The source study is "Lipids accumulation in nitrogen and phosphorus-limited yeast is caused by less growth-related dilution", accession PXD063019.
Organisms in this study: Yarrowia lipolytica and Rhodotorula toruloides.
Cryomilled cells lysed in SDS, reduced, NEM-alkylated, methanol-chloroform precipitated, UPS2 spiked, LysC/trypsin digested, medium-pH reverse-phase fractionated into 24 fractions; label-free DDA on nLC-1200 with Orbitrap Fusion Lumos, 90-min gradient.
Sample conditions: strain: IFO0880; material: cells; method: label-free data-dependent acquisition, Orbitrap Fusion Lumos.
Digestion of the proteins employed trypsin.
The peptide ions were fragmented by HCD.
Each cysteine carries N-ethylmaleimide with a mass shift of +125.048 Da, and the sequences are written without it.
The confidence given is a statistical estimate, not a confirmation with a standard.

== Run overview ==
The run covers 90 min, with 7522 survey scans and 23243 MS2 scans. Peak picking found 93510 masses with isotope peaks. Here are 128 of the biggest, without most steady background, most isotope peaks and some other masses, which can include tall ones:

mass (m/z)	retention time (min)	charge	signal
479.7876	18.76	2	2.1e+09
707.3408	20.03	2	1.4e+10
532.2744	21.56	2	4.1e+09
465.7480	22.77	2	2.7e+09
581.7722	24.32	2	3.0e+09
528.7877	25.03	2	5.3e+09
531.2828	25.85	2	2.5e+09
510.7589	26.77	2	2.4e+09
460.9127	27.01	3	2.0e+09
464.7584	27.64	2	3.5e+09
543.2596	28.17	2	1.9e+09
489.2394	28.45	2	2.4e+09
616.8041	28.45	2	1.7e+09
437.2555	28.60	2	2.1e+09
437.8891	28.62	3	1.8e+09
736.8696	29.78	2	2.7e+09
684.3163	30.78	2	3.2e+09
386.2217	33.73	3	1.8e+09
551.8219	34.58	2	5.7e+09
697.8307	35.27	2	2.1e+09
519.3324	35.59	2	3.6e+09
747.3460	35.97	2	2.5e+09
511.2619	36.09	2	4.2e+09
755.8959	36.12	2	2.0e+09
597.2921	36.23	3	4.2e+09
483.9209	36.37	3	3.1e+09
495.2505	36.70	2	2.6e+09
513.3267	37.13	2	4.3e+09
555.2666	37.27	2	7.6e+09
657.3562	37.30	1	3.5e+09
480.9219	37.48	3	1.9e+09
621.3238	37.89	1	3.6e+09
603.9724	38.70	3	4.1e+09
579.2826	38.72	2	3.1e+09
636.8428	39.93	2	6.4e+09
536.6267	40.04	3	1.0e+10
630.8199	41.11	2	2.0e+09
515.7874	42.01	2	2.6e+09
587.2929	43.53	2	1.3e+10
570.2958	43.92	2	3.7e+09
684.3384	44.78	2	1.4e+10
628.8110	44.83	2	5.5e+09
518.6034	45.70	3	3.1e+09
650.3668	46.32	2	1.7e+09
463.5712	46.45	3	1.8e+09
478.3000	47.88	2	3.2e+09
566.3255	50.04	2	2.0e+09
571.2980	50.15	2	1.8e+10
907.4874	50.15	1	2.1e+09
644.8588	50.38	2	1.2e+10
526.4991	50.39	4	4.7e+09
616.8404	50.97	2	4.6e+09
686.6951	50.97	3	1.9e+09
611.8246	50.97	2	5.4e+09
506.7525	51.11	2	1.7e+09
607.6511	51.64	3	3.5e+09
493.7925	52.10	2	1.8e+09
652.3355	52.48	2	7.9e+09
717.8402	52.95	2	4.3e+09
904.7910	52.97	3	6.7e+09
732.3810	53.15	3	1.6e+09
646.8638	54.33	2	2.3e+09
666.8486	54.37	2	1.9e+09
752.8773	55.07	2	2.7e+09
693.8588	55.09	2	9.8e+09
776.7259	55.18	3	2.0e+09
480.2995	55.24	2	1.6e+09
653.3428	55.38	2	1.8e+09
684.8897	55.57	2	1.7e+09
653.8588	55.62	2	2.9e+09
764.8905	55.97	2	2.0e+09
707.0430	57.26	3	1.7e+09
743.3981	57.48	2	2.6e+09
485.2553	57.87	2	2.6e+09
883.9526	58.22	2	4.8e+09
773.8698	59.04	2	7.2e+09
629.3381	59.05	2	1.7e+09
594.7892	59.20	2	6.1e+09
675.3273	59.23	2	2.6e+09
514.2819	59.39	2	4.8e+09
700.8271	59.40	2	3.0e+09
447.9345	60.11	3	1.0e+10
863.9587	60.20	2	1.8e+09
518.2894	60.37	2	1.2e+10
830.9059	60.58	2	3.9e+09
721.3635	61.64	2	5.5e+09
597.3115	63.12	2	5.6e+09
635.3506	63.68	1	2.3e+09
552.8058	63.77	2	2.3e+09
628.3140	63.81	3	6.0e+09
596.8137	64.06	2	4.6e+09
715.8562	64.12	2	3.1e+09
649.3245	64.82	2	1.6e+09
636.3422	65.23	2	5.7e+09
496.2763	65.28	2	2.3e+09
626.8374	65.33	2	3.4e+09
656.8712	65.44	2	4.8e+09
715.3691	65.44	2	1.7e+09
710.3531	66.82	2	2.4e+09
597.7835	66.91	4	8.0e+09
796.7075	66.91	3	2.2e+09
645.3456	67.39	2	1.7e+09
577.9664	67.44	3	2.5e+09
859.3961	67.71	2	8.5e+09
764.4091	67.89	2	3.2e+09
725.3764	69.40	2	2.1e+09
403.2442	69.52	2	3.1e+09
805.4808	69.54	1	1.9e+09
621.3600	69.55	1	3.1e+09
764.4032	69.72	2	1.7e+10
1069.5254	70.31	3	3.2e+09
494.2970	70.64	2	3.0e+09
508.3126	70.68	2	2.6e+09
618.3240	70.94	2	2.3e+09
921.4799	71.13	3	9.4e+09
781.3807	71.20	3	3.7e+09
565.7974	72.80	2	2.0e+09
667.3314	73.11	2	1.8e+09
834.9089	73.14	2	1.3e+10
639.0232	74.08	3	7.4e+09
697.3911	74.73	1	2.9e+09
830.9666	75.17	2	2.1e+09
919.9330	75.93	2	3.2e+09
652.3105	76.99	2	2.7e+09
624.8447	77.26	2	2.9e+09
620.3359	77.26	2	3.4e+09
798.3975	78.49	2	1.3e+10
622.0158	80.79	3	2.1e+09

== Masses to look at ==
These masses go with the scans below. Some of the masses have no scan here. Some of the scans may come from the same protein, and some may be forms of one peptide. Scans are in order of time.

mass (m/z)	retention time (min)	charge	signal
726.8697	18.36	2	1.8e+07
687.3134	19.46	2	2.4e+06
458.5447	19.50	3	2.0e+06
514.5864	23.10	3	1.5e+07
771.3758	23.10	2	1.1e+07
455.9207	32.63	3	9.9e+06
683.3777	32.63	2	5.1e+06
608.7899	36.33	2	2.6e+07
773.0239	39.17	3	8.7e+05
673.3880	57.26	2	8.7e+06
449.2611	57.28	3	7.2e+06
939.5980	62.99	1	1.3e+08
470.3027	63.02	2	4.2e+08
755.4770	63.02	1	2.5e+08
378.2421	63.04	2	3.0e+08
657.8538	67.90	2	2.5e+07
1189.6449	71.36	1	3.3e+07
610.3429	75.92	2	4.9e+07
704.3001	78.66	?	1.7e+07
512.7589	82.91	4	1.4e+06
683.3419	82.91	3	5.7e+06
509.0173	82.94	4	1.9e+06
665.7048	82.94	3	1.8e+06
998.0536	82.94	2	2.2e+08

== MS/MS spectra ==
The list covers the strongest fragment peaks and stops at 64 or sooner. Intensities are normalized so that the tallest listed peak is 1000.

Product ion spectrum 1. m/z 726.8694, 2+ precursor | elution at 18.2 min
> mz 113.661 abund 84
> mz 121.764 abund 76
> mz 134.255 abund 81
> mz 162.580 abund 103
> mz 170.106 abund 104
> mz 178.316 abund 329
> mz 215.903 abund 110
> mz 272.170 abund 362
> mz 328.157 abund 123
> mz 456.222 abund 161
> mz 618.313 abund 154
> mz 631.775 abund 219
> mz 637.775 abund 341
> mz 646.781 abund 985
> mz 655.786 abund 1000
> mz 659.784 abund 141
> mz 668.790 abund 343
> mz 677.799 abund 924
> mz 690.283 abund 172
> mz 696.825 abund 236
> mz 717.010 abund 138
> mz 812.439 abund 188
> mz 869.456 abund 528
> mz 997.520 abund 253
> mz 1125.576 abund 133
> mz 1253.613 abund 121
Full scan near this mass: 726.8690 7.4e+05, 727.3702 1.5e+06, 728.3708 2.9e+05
First choice: AQQQQGGGGAAQVPR
Reliability: high
Alternative assignments: n/a
From: RING-type E3 ubiquitin transferase (FGENESH: predicted gene_4.125, A0A0K3CC63)
Assigned peaks: {"y10": 869.456, "y2": 272.170, "y11": 997.520, "y9": 812.439, "b4": 456.222, "y12": 1125.576, "b3": 328.157, "y13": 1253.613}

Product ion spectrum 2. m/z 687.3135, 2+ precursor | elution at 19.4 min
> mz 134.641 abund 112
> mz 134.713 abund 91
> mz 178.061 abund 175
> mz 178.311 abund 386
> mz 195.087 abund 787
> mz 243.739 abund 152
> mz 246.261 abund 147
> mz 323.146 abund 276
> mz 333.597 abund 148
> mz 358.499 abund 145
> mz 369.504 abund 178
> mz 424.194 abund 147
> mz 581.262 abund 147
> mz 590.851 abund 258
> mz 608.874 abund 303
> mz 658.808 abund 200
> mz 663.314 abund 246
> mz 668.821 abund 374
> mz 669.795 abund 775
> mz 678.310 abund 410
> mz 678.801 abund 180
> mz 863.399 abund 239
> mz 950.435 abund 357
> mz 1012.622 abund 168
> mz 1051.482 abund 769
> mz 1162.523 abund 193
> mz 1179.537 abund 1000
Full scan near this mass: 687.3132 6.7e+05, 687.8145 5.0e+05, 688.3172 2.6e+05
First choice: GHQTSAESWGTGR
Reliability: very high
Alternative assignments: n/a
From: RHTO0S09e01420g1_1 (RHTO0S_09e01420g, A0A061B336)
Assigned peaks: {"y11": 1179.537, "b2": 195.087, "y10": 1051.482, "parent-H2O^2": 678.310, "y9": 950.435, "b3": 323.146, "y6": 663.314, "y8": 863.399, "y12^2": 658.808, "y11-NH3": 1162.523, "parent-NH3^2": 678.801, "b4": 424.194, "y11-H2O^2": 581.262}

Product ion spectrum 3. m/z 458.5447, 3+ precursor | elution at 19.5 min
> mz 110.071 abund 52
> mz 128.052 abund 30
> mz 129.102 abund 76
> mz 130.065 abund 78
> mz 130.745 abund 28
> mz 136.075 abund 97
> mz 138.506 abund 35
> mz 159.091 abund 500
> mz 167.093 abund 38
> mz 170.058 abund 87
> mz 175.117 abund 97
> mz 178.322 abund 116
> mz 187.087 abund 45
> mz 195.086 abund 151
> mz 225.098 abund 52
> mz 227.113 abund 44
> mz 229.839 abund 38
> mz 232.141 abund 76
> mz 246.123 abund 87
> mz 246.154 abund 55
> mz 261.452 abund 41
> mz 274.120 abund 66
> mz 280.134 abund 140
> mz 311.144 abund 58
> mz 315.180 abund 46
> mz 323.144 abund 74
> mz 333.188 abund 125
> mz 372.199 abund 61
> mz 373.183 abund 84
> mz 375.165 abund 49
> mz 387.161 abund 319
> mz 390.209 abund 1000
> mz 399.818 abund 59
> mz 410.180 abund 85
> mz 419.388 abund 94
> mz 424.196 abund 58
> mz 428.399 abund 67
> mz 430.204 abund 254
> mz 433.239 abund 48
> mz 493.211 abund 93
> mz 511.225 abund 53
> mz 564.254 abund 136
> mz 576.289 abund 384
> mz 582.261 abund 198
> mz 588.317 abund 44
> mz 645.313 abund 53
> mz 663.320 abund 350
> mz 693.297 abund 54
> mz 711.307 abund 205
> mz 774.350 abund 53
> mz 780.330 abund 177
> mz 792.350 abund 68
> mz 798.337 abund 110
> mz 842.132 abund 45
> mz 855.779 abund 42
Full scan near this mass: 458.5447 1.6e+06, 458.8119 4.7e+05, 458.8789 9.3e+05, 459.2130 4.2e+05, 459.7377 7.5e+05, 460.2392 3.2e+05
Same neutral mass as scan 2, at another charge and at about the same time. Recurring here: scan 2's b2, b3, b4 and y6.
First choice: GHQTSAESWGTGR
Reliability: very high
Alternative assignments: n/a
From: RHTO0S09e01420g1_1 (RHTO0S_09e01420g, A0A061B336)
Assigned peaks: {"y4": 390.209, "imm. W": 159.091, "y5": 576.289, "y6": 663.320, "b7": 711.307, "b6": 582.261, "b8-H2O": 780.330, "b2": 195.086, "y5-NH3^2": 280.134, "b6-H2O": 564.254, "y3": 333.188, "b8": 798.337, "y1": 175.117, "b5-H2O": 493.211, "int. SW-CO": 246.123, "y4-NH3": 373.183, "y2": 232.141, "b3": 323.144, "y7": 792.350, "int. SW": 274.120, "y4-H2O": 372.199, "b4": 424.196, "b7-H2O": 693.297, "y6-H2O": 645.313, "y7-H2O": 774.350, "b5": 511.225, "imm. H": 110.071, "y3-H2O": 315.180, "a2": 167.093}

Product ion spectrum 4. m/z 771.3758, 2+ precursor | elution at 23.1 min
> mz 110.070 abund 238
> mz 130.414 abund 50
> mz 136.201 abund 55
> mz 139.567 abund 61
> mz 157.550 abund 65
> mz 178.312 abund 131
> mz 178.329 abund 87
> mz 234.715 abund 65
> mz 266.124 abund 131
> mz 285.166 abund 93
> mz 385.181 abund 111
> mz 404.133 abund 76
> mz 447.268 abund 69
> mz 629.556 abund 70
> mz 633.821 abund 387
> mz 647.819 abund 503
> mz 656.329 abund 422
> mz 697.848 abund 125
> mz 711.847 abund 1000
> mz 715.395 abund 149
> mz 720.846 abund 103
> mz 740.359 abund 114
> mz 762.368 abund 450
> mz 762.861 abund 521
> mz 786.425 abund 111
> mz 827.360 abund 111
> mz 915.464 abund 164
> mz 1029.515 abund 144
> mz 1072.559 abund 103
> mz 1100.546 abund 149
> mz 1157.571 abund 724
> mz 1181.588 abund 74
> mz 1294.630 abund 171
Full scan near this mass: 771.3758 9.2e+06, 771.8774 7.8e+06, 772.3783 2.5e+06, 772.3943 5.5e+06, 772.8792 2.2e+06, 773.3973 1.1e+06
First choice: RQPYAVAENAGHQT
Reliability: very high
Alternative assignments: n/a
From: RHTO0S09e01420g1_1 (RHTO0S_09e01420g, A0A061B336)
Assigned peaks: {"b13^2": 711.847, "b11": 1157.571, "parent-NH3^2": 762.861, "b12^2": 647.819, "parent-H2O^2": 762.368, "imm. H": 110.070, "b12": 1294.630, "b8": 915.464, "b6": 715.395, "b10": 1100.546, "b9": 1029.515, "int. HQ": 266.124, "y3": 385.181, "b7": 786.425, "y8": 827.360, "a10": 1072.559, "b2": 285.166}

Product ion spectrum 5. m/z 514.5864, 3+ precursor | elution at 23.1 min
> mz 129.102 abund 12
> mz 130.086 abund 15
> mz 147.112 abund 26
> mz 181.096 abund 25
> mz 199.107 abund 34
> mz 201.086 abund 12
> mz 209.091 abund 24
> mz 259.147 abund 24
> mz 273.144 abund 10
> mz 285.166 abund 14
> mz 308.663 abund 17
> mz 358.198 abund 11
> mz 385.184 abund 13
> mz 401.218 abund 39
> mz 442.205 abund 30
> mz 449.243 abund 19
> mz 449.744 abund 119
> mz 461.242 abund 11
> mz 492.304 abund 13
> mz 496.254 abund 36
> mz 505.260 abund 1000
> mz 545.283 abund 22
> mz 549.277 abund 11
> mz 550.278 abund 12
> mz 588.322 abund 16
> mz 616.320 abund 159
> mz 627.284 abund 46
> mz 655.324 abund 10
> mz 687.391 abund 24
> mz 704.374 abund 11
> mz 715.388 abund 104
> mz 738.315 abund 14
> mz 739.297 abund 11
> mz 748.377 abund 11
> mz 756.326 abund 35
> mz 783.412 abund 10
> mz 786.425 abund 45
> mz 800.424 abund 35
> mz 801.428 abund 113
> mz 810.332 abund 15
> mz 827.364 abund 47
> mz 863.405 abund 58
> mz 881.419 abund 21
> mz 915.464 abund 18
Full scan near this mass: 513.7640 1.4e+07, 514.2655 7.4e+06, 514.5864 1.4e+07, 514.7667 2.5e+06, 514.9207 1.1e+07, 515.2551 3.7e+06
Same neutral mass as scan 4, in a different charge state and at about the same time. Shared peaks include scan 4's b2, b6, b7, b8, y3 and y8.
First choice: RQPYAVAENAGHQT
Reliability: very high
Alternative assignments: n/a
From: RHTO0S09e01420g1_1 (RHTO0S_09e01420g, A0A061B336)
Assigned peaks: {"b5": 616.320, "b6": 715.388, "y8": 827.364, "y6": 627.284, "b7": 786.425, "y7": 756.326, "y4": 442.205, "a6": 687.391, "b4": 545.283, "b8": 915.464, "b5^2": 308.663, "a5": 588.322, "y8-NH3": 810.332, "b2": 285.166, "y7-H2O": 738.315, "y3": 385.184, "b6^2": 358.198, "y7-NH3": 739.297, "b4^2": 273.144}

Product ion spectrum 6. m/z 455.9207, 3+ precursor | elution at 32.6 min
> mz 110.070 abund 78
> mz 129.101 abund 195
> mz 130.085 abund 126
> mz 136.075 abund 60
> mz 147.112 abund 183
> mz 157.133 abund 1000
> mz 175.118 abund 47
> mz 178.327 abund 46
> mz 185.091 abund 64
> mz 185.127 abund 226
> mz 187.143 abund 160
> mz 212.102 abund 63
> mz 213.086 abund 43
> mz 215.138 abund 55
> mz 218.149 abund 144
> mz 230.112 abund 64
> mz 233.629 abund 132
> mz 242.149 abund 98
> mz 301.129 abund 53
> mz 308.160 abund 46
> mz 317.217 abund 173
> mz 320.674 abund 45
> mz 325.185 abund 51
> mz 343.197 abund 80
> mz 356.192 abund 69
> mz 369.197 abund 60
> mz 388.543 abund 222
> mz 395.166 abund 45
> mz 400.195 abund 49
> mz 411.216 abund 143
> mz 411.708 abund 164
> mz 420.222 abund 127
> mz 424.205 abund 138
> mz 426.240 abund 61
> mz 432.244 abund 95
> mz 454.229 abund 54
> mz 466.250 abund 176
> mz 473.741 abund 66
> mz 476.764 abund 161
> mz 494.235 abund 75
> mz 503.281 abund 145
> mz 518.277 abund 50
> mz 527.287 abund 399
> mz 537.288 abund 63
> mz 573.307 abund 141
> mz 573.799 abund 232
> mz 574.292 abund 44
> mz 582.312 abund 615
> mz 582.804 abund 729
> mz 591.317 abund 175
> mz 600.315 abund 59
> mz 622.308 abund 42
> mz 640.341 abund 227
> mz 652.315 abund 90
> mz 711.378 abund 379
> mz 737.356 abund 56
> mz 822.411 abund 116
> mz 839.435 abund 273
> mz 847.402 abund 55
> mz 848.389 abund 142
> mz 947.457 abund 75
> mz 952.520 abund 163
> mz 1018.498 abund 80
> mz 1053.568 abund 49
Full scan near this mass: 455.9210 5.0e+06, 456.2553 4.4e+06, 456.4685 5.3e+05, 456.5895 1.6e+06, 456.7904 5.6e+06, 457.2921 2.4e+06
First choice: ALQTLQAHADVAK
Reliability: very high
Alternative assignments: n/a
From: RHTO0S09e01420g1_1 (RHTO0S_09e01420g, A0A061B336)
Assigned peaks: {"a2": 157.133, "y11-NH3^2": 582.804, "y11-H2O^2": 582.312, "y10^2": 527.287, "y7": 711.378, "y8": 839.435, "y6": 640.341, "b2": 185.127, "y1-H2O": 129.101, "y1": 147.112, "y11^2": 591.317, "y3": 317.217, "y8-NH3^2": 411.708, "y9": 952.520, "y9^2": 476.764, "int. TL-CO": 187.143, "y5": 503.281, "y2": 218.149, "y8-H2O^2": 411.216, "y8^2": 420.222, "y1-NH3": 130.085, "y8-NH3": 822.411, "int. LQ": 242.149, "y4": 432.244, "int. LQT": 343.197, "imm. H": 110.070, "y7^2": 356.192, "int. QT": 230.112, "int. QT-H2O": 212.102, "int. TL": 215.138, "int. LQT-H2O": 325.185, "y10-H2O^2": 518.277, "y10": 1053.568, "y6^2": 320.674, "int. AHAD": 395.166}

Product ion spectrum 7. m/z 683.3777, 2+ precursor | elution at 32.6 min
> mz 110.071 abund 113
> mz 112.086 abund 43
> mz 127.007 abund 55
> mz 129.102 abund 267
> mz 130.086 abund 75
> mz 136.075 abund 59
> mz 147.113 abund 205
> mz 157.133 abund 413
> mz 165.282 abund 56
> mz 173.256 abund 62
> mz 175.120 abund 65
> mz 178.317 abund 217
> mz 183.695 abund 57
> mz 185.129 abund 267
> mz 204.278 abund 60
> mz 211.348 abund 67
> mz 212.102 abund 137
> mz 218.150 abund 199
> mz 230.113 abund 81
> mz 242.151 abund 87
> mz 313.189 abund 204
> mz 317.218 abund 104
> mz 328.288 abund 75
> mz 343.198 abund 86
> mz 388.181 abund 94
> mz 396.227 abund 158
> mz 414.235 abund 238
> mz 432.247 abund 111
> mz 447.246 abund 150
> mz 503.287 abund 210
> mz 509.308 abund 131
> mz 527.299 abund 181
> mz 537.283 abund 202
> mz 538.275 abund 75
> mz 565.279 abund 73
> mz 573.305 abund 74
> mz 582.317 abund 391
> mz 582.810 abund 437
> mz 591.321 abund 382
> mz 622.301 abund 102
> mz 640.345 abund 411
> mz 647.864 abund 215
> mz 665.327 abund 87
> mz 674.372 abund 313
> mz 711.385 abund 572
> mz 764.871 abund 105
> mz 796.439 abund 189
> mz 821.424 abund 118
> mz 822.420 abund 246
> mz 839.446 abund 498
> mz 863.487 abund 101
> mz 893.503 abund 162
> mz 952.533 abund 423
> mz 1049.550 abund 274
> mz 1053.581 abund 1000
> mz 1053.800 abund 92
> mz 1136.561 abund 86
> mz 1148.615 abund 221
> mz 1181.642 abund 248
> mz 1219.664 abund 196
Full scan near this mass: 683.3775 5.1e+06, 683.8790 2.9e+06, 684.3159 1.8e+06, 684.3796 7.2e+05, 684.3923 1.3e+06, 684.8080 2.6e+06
The same neutral mass as scan 6, in a different charge state and at about the same time. The peaks in common include scan 6's y5, y6, y7, y8, y9, y10, y10^2 and y11^2.
First choice: ALQTLQAHADVAK
Reliability: very high
Alternative assignments: n/a
From: RHTO0S09e01420g1_1 (RHTO0S_09e01420g, A0A061B336)
Assigned peaks: {"y10": 1053.581, "y7": 711.385, "y8": 839.446, "y11-NH3^2": 582.810, "y9": 952.533, "a2": 157.133, "y6": 640.345, "y11-H2O^2": 582.317, "y11^2": 591.321, "parent-H2O^2": 674.372, "b10": 1049.550, "y1-H2O": 129.102, "b2": 185.129, "y11": 1181.642, "y8-NH3": 822.420, "b4": 414.235, "b11": 1148.615, "y12^2": 647.864, "y5": 503.287, "y1": 147.113, "b3": 313.189, "y2": 218.150, "b12": 1219.664, "y10^2": 527.299, "b4-H2O": 396.227, "b5-H2O": 509.308, "y8-H2O": 821.424, "imm. H": 110.071, "y4": 432.247, "y3": 317.218, "b8": 863.487, "int. LQ": 242.151, "int. LQT": 343.198, "int. QT": 230.113, "y1-NH3": 130.086}

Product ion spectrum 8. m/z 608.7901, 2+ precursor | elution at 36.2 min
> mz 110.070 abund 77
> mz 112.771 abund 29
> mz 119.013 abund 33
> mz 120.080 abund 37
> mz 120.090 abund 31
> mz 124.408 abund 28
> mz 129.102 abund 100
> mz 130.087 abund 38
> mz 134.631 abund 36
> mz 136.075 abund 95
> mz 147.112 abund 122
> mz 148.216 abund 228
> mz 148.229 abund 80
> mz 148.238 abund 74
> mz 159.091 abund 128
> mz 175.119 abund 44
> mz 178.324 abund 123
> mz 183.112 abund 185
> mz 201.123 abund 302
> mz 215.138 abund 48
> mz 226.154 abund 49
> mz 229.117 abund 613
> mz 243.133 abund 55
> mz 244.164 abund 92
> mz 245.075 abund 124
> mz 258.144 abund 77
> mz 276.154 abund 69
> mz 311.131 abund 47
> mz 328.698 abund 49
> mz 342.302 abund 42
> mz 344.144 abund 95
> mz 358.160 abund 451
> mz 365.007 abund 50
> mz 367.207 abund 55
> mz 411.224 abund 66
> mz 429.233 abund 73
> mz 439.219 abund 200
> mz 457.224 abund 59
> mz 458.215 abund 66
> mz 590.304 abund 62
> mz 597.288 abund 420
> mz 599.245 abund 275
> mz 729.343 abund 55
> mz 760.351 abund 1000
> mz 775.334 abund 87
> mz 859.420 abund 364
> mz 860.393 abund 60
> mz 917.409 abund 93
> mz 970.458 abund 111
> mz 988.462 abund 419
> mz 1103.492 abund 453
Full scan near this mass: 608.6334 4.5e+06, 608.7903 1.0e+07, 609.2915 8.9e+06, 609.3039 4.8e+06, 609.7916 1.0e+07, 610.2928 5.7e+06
First choice: LDEVYGTYEK
Reliability: very high
Alternative assignments: n/a
From: RHTO0S09e01420g1_1 (RHTO0S_09e01420g, A0A061B336)
Assigned peaks: {"y6": 760.351, "b2": 229.117, "y9": 1103.492, "b3": 358.160, "y5": 597.288, "y8": 988.462, "y7": 859.420, "a2": 201.123, "y3": 439.219, "int. DE": 245.075, "y1": 147.112, "y8-H2O": 970.458, "y1-H2O": 129.102, "int. DEV": 344.144, "imm. Y": 136.075, "y2-H2O": 258.144, "a4": 429.233, "y2": 276.154, "b4": 457.224, "y1-NH3": 130.087}

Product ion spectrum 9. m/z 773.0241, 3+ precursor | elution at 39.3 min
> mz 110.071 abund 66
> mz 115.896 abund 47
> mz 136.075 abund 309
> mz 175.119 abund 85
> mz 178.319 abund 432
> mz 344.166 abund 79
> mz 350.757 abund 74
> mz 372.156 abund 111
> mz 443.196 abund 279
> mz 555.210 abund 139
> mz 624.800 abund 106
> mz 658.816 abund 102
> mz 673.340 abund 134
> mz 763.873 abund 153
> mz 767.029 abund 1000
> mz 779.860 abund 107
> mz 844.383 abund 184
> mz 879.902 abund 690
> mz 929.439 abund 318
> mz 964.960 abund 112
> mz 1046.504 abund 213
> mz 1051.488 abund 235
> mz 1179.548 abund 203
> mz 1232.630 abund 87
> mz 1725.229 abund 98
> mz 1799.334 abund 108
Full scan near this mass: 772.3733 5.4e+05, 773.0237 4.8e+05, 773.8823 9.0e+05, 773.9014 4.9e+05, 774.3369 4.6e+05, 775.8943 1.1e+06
First choice: QPYAVAENAGHQTSAESWGTGR
Reliability: high
Alternative assignments: n/a
From: RHTO0S09e01420g1_1 (RHTO0S_09e01420g, A0A061B336)
Assigned peaks: {"parent-H2O^3": 767.029, "y17^2": 879.902, "y18^2": 929.439, "imm. Y": 136.075, "b4-NH3": 443.196, "y10": 1051.488, "y11": 1179.548, "y16^2": 844.383, "y19^2": 964.960, "b3-NH3": 372.156, "y15^2": 779.860, "b12-H2O^2": 624.800, "y1": 175.119, "imm. H": 110.071}

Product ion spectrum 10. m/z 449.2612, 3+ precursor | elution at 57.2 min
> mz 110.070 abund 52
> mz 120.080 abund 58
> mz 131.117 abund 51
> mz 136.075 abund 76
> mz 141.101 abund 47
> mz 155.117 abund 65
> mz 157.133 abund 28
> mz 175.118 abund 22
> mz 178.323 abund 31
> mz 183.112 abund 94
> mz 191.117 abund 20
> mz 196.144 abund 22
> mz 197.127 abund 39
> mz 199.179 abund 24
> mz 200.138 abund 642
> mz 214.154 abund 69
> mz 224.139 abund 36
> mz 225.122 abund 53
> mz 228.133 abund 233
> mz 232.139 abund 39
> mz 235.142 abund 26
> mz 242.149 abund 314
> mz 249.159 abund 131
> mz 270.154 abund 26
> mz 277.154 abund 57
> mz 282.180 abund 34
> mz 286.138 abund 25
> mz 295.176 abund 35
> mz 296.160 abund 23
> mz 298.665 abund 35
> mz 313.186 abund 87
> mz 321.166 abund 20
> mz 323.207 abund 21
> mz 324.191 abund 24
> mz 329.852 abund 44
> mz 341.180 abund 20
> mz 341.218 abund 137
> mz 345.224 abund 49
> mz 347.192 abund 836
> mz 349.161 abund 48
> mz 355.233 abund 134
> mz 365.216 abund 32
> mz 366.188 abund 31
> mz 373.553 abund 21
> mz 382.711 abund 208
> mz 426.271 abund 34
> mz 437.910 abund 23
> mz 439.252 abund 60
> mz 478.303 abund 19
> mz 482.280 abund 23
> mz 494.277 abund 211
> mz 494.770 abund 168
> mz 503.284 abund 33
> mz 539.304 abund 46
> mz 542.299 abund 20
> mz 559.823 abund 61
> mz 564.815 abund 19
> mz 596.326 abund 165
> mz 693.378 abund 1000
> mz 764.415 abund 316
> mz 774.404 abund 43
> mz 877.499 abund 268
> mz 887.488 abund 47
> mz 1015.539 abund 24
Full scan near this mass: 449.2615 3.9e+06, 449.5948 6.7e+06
First choice: NLLQLAPGGHLGR
Reliability: very high
Alternative assignments: n/a
From: RHTO0S09e01420g1_1 (RHTO0S_09e01420g, A0A061B336)
Assigned peaks: {"y7": 693.378, "y7^2": 347.192, "a2": 200.138, "y8": 764.415, "int. LQ": 242.149, "y9": 877.499, "b2": 228.133, "y8^2": 382.711, "y10-NH3^2": 494.770, "y6": 596.326, "b3": 341.218, "int. LLQ": 355.233, "int. QLA": 313.186, "int. LQ-CO": 214.154, "y11^2": 559.823, "y9^2": 439.252, "imm. H": 110.070, "y3": 345.224, "int. PGGH": 349.161, "y5": 539.304, "y2": 232.139, "y6^2": 298.665, "int. LAP": 282.180, "int. LQLA": 426.271, "y10^2": 503.284, "y5^2": 270.154, "b3-NH3": 324.191, "y4": 482.280, "y1": 175.118, "b3-H2O": 323.207, "y11^3": 373.553}

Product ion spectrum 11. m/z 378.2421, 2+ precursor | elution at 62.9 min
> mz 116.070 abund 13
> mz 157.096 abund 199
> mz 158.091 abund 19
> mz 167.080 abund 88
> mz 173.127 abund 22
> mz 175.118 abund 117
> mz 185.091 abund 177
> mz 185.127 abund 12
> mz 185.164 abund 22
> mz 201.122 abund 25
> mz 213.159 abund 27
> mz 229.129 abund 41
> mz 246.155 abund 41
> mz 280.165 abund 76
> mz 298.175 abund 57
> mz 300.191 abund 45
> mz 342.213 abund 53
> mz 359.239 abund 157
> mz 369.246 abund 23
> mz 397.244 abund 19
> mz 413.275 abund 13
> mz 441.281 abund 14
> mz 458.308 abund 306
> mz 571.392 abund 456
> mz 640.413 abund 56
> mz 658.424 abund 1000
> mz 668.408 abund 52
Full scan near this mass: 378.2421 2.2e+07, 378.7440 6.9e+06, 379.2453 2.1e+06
First choice: PSLVLAR
Reliability: very high
Alternative assignments: n/a
From: RHTO0S09e01420g1_1 (RHTO0S_09e01420g, A0A061B336)
Assigned peaks: {"y6": 658.424, "y5": 571.392, "y4": 458.308, "a2": 157.096, "b2": 185.091, "y3": 359.239, "y1": 175.118, "b2-H2O": 167.080, "b3-H2O": 280.165, "b3": 298.175, "y6-H2O": 640.413, "y3-NH3": 342.213, "int. SLV": 300.191, "y2-NH3": 229.129, "y2": 246.155, "int. LV": 213.159, "int. SL": 201.122, "a4": 369.246, "int. SL-CO": 173.127, "int. LV-CO": 185.164, "b4": 397.244, "y1-NH3": 158.091, "y4-NH3": 441.281, "int. SLVL": 413.275, "int. LA": 185.127}

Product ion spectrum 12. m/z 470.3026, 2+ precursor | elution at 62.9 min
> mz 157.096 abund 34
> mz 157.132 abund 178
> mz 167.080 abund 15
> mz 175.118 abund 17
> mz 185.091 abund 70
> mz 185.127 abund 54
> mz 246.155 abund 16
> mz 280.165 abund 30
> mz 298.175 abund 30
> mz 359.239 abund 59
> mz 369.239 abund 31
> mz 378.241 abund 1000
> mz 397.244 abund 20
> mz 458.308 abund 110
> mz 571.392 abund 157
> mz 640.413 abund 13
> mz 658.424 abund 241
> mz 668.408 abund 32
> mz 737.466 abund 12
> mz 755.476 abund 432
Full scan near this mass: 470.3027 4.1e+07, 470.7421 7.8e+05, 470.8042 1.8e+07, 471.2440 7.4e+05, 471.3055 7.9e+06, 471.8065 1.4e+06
Relative to scan 11, the neutral mass is about 184.12 Da heavier. The two peak together, so the shorter may have broken off the longer in the ion source. The peaks in common include that scan's y1, y2, y3, y4, y5 and y6.
First choice: ALPSLVLAR
Reliability: very high
Alternative assignments: n/a
From: RHTO0S09e01420g1_1 (RHTO0S_09e01420g, A0A061B336)
Assigned peaks: {"y7^2": 378.241, "y7": 755.476, "y6": 658.424, "a2": 157.132, "y5": 571.392, "y4": 458.308, "int. PS": 185.091, "y3": 359.239, "b2": 185.127, "int. PS-CO": 157.096, "y7-H2O^2": 369.239, "int. LPS": 298.175, "int. LPS-H2O": 280.165, "int. PSLV": 397.244, "y1": 175.118, "y2": 246.155, "int. PS-H2O": 167.080, "y6-H2O": 640.413, "y7-H2O": 737.466}

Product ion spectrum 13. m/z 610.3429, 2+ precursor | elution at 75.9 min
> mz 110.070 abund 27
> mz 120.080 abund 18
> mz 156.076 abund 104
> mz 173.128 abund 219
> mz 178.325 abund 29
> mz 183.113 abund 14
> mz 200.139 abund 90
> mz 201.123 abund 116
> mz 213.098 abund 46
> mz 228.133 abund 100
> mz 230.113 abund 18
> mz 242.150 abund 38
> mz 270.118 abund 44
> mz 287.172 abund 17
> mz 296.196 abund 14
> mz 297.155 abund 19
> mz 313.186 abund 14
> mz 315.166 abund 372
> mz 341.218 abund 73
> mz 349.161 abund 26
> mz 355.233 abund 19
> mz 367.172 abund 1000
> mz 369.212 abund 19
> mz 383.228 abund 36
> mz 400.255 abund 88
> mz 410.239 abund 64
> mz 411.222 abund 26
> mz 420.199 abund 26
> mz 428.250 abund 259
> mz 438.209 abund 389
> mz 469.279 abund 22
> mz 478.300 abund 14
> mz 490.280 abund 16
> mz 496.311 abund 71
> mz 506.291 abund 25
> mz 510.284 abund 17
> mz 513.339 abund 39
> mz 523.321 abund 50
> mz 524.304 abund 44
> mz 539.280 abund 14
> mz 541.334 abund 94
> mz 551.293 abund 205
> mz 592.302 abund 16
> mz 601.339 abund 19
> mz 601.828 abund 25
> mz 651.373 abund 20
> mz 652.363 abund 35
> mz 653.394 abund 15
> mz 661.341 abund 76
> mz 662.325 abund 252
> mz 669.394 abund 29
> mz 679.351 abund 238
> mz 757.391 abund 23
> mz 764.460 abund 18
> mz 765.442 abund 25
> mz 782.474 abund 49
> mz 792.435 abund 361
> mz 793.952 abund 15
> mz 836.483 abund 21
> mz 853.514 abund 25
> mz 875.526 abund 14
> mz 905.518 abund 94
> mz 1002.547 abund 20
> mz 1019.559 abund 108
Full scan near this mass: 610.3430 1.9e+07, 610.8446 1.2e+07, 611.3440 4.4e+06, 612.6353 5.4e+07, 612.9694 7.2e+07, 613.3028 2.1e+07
First choice: SLNLLQLAPGGH
Reliability: very high
Alternative assignments: n/a
From: RHTO0S09e01420g1_1 (RHTO0S_09e01420g, A0A061B336)
Assigned peaks: {"y4": 367.172, "y5": 438.209, "b3": 315.166, "y8": 792.435, "b4": 428.250, "y7-NH3": 662.325, "y7": 679.351, "a2": 173.128, "y6": 551.293, "b2": 201.123, "y10": 1019.559, "y1": 156.076, "int. LN": 228.133, "y9": 905.518, "b5": 541.334, "int. LN-CO": 200.139, "a4": 400.255, "int. LNL": 341.218, "b4-H2O": 410.239, "b5-H2O": 523.321, "b7": 782.474, "y2": 213.098, "y3": 270.118, "b5-NH3": 524.304, "a5": 513.339, "int. LQ": 242.150, "b6-NH3": 652.363, "b6": 669.394, "imm. H": 110.070, "y4-H2O": 349.161, "b4-NH3": 411.222, "b7-NH3": 765.442, "parent-NH3^2": 601.828, "b8": 853.514, "int. NLLQ": 469.279, "b8-NH3": 836.483, "int. LLQ": 355.233, "parent-H2O^2": 601.339, "b3-H2O": 297.155, "b7-H2O": 764.460, "a3": 287.172, "y10^2": 510.284, "int. QLA": 313.186, "b2-H2O": 183.113}

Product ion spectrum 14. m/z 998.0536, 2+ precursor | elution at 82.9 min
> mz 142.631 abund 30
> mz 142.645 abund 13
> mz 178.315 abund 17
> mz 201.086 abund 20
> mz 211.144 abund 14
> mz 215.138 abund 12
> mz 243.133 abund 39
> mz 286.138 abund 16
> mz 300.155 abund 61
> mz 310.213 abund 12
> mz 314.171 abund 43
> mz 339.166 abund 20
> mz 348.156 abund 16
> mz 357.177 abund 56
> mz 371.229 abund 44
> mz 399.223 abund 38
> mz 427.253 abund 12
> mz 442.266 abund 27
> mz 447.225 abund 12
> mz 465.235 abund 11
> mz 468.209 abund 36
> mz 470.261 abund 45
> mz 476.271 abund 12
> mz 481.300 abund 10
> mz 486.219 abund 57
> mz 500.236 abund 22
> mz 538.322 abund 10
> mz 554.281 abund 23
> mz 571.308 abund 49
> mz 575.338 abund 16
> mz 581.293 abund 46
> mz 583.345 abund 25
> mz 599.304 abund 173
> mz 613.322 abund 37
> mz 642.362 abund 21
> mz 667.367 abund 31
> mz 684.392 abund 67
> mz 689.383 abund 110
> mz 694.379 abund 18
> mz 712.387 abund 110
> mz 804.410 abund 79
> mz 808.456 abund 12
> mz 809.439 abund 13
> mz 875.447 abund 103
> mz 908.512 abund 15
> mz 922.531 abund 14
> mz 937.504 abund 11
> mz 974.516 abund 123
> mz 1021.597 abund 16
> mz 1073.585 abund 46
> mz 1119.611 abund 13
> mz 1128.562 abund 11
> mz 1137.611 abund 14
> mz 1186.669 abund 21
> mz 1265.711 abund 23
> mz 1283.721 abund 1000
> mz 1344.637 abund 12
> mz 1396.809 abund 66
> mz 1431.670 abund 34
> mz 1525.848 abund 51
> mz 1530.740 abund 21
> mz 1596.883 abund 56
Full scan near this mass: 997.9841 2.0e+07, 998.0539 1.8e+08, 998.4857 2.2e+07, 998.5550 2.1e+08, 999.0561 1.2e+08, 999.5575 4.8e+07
First choice: IEGVAEIPLVVADNVESIK
Reliability: very high
Alternative assignments: n/a
From: RHTO0S09e01420g1_1 (RHTO0S_09e01420g, A0A061B336)
Assigned peaks: {"y12": 1283.721, "b6": 599.304, "y9": 974.516, "y6": 689.383, "b7": 712.387, "y8": 875.447, "y7": 804.410, "a7": 684.392, "y13": 1396.809, "b3": 300.155, "y15": 1596.883, "int. EGVA": 357.177, "y14": 1525.848, "a6": 571.308, "b6-H2O": 581.293, "y10": 1073.585, "b5": 470.261, "a4": 371.229, "int. AEI": 314.171, "b2": 243.133, "b4": 399.223, "a5": 442.266, "y12-H2O": 1265.711, "y11": 1186.669, "y12^2": 642.362, "int. AE": 201.086, "b7-H2O": 694.379, "int. EGV": 286.138, "b10": 1021.597, "y5": 575.338, "int. IP": 211.144, "b9": 922.531, "b8": 809.439, "int. PLV": 310.213, "y4": 476.271, "a2": 215.138}

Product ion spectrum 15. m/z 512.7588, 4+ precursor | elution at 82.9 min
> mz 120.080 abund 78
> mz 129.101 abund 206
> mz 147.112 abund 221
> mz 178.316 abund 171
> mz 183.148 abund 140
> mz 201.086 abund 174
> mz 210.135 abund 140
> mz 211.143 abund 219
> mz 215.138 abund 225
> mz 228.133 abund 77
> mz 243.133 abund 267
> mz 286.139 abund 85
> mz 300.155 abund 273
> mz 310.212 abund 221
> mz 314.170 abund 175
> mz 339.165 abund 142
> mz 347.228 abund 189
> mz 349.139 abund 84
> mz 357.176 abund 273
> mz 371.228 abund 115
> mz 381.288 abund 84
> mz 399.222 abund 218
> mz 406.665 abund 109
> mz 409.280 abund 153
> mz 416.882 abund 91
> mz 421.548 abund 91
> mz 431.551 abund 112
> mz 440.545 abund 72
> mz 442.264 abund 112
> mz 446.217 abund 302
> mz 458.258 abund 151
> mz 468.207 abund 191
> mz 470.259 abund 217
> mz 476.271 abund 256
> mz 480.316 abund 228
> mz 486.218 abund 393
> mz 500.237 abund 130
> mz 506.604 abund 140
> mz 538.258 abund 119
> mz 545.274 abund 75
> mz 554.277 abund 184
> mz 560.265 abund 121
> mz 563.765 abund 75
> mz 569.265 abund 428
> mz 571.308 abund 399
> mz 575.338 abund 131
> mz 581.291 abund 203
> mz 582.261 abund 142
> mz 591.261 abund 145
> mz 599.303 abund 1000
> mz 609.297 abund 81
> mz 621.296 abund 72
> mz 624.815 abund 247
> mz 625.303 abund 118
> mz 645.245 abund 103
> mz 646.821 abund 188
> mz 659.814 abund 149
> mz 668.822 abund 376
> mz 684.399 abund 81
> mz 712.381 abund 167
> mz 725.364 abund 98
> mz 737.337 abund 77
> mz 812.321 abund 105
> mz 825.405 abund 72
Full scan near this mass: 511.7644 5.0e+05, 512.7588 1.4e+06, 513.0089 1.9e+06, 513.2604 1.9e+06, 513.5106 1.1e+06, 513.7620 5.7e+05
Relative to scan 14, this peptide measures about 52.91 Da heavier. Shared peaks include that scan's b2, b3, b4, b5, b6, b7, y4 and y5. Moved by the same mass, divided by the ion's charge: that scan's y12^2 to 668.822.
First choice: IEGVAEIPLVVADNVESIK with an iron(III) ion in place of three protons (+52.911 Da); the site is not settled
Reliability: high
Alternative assignments: n/a
From: RHTO0S09e01420g1_1 (RHTO0S_09e01420g, A0A061B336)
Assigned peaks: {"b6": 599.303, "a6": 571.308, "y12^2": 668.822, "b3": 300.155, "int. EGVA": 357.176, "b2": 243.133, "y4": 476.271, "int. PLVVA": 480.316, "a2": 215.138, "y1": 147.112, "int. PLV": 310.212, "b4": 399.222, "b5": 470.259, "y1-H2O": 129.101, "b6-H2O": 581.291, "y3": 347.228, "int. AEI": 314.170, "b7": 712.381, "int. PLVV": 409.280, "y4-H2O": 458.258, "y12-H2O^2": 659.814, "y5": 575.338, "a4": 371.228, "a5": 442.264, "y13^2": 725.364, "int. EGV": 286.139, "int. GVA": 228.133, "y15^2": 825.405}

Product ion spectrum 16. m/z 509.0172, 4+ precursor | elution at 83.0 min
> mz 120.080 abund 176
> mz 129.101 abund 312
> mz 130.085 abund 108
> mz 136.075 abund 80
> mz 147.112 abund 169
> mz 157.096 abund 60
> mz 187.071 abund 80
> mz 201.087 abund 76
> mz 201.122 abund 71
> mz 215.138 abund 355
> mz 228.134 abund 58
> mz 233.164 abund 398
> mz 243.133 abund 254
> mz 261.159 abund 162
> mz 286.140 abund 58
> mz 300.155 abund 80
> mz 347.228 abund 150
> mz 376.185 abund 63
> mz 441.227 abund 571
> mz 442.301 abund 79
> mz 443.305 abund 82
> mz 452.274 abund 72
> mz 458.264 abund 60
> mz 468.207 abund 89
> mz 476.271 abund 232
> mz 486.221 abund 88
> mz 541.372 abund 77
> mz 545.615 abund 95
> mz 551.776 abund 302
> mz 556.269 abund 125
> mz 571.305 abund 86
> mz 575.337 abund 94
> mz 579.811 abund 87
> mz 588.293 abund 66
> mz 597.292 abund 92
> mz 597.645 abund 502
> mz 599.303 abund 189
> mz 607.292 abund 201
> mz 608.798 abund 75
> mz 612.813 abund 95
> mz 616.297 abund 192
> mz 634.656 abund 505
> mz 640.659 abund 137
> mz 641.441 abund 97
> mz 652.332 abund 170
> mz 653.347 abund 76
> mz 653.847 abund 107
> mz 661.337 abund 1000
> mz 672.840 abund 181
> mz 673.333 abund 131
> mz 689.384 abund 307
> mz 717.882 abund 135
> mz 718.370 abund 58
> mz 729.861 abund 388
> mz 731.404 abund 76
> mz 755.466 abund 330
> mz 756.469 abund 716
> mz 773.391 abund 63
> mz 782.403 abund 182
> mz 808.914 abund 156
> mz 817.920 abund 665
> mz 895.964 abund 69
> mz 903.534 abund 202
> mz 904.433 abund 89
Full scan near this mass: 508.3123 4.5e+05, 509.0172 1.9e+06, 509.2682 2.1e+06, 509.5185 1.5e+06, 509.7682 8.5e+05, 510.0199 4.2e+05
Relative to scan 14, the neutral mass is about 37.95 Da heavier. Recurring here: that scan's b2, b3, b6, y4, y5 and y6. Moved by the same mass, divided by the ion's charge: scan 14's y12^2 to 661.337.
First choice: IEGVAEIPLVVADNVESIK plus a calcium ion in place of two protons (+37.947 Da), site not determined
Reliability: high
Alternative assignments: n/a
From: RHTO0S09e01420g1_1 (RHTO0S_09e01420g, A0A061B336)
Assigned peaks: {"y12^2": 661.337, "y15^2": 817.920, "a2": 215.138, "y1-H2O": 129.101, "y6": 689.384, "b2": 243.133, "y4": 476.271, "b6": 599.303, "y14^2": 782.403, "y12-H2O^2": 652.332, "y1": 147.112, "y15-H2O^2": 808.914, "y3": 347.228, "y13^2": 717.882, "y10^2": 556.269, "y1-NH3": 130.085, "y11^2": 612.813, "y5": 575.337, "a6": 571.305, "b3": 300.155, "y17^2": 895.964, "y14-H2O^2": 773.391, "y4-H2O": 458.264, "int. EGV": 286.140, "int. GVA": 228.134}

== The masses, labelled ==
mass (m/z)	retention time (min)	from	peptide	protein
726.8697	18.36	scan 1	AQQQQGGGGAAQVPR	RING-type E3 ubiquitin transferase (A0A0K3CC63)
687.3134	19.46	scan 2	GHQTSAESWGTGR	RHTO0S09e01420g1_1 (A0A061B336)
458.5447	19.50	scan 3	GHQTSAESWGTGR	RHTO0S09e01420g1_1 (A0A061B336)
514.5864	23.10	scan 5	RQPYAVAENAGHQT	RHTO0S09e01420g1_1 (A0A061B336)
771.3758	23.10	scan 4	RQPYAVAENAGHQT	RHTO0S09e01420g1_1 (A0A061B336)
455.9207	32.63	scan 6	ALQTLQAHADVAK	RHTO0S09e01420g1_1 (A0A061B336)
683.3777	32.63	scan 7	ALQTLQAHADVAK	RHTO0S09e01420g1_1 (A0A061B336)
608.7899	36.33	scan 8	LDEVYGTYEK	RHTO0S09e01420g1_1 (A0A061B336)
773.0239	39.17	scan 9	QPYAVAENAGHQTSAESWGTGR	RHTO0S09e01420g1_1 (A0A061B336)
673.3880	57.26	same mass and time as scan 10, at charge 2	NLLQLAPGGHLGR	RHTO0S09e01420g1_1 (A0A061B336)
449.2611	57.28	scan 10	NLLQLAPGGHLGR	RHTO0S09e01420g1_1 (A0A061B336)
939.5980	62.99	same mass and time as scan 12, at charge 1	ALPSLVLAR	RHTO0S09e01420g1_1 (A0A061B336)
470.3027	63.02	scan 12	ALPSLVLAR	RHTO0S09e01420g1_1 (A0A061B336)
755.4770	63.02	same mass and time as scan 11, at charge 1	PSLVLAR	RHTO0S09e01420g1_1 (A0A061B336)
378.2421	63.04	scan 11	PSLVLAR	RHTO0S09e01420g1_1 (A0A061B336)
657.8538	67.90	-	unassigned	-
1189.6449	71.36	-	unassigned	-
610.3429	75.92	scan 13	SLNLLQLAPGGH	RHTO0S09e01420g1_1 (A0A061B336)
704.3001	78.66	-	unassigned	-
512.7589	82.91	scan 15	IEGVAEIPLVVADNVESIK and an iron(III) ion in place of three protons (+52.911 Da), position not fixed by the fragments	RHTO0S09e01420g1_1 (A0A061B336)
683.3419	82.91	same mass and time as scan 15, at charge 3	IEGVAEIPLVVADNVESIK + an iron(III) ion in place of three protons (+52.911 Da) (site open)	RHTO0S09e01420g1_1 (A0A061B336)
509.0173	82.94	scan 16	IEGVAEIPLVVADNVESIK, carrying a calcium ion in place of two protons (+37.947 Da) at an undetermined site	RHTO0S09e01420g1_1 (A0A061B336)
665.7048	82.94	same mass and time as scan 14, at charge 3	IEGVAEIPLVVADNVESIK	RHTO0S09e01420g1_1 (A0A061B336)
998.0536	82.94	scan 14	IEGVAEIPLVVADNVESIK	RHTO0S09e01420g1_1 (A0A061B336)

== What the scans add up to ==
- Scans 2, 3, 4, 5, 6, 7, 8, 9, 10, 11, 12, 13, 14, 15 and 16: 10 peptides of RHTO0S09e01420g1_1 (RHTO0S_09e01420g, A0A061B336). These scans cover residues 47-69, 130-138, 142-160, 168-180, 232-246 and 258-267 of its 373 residues.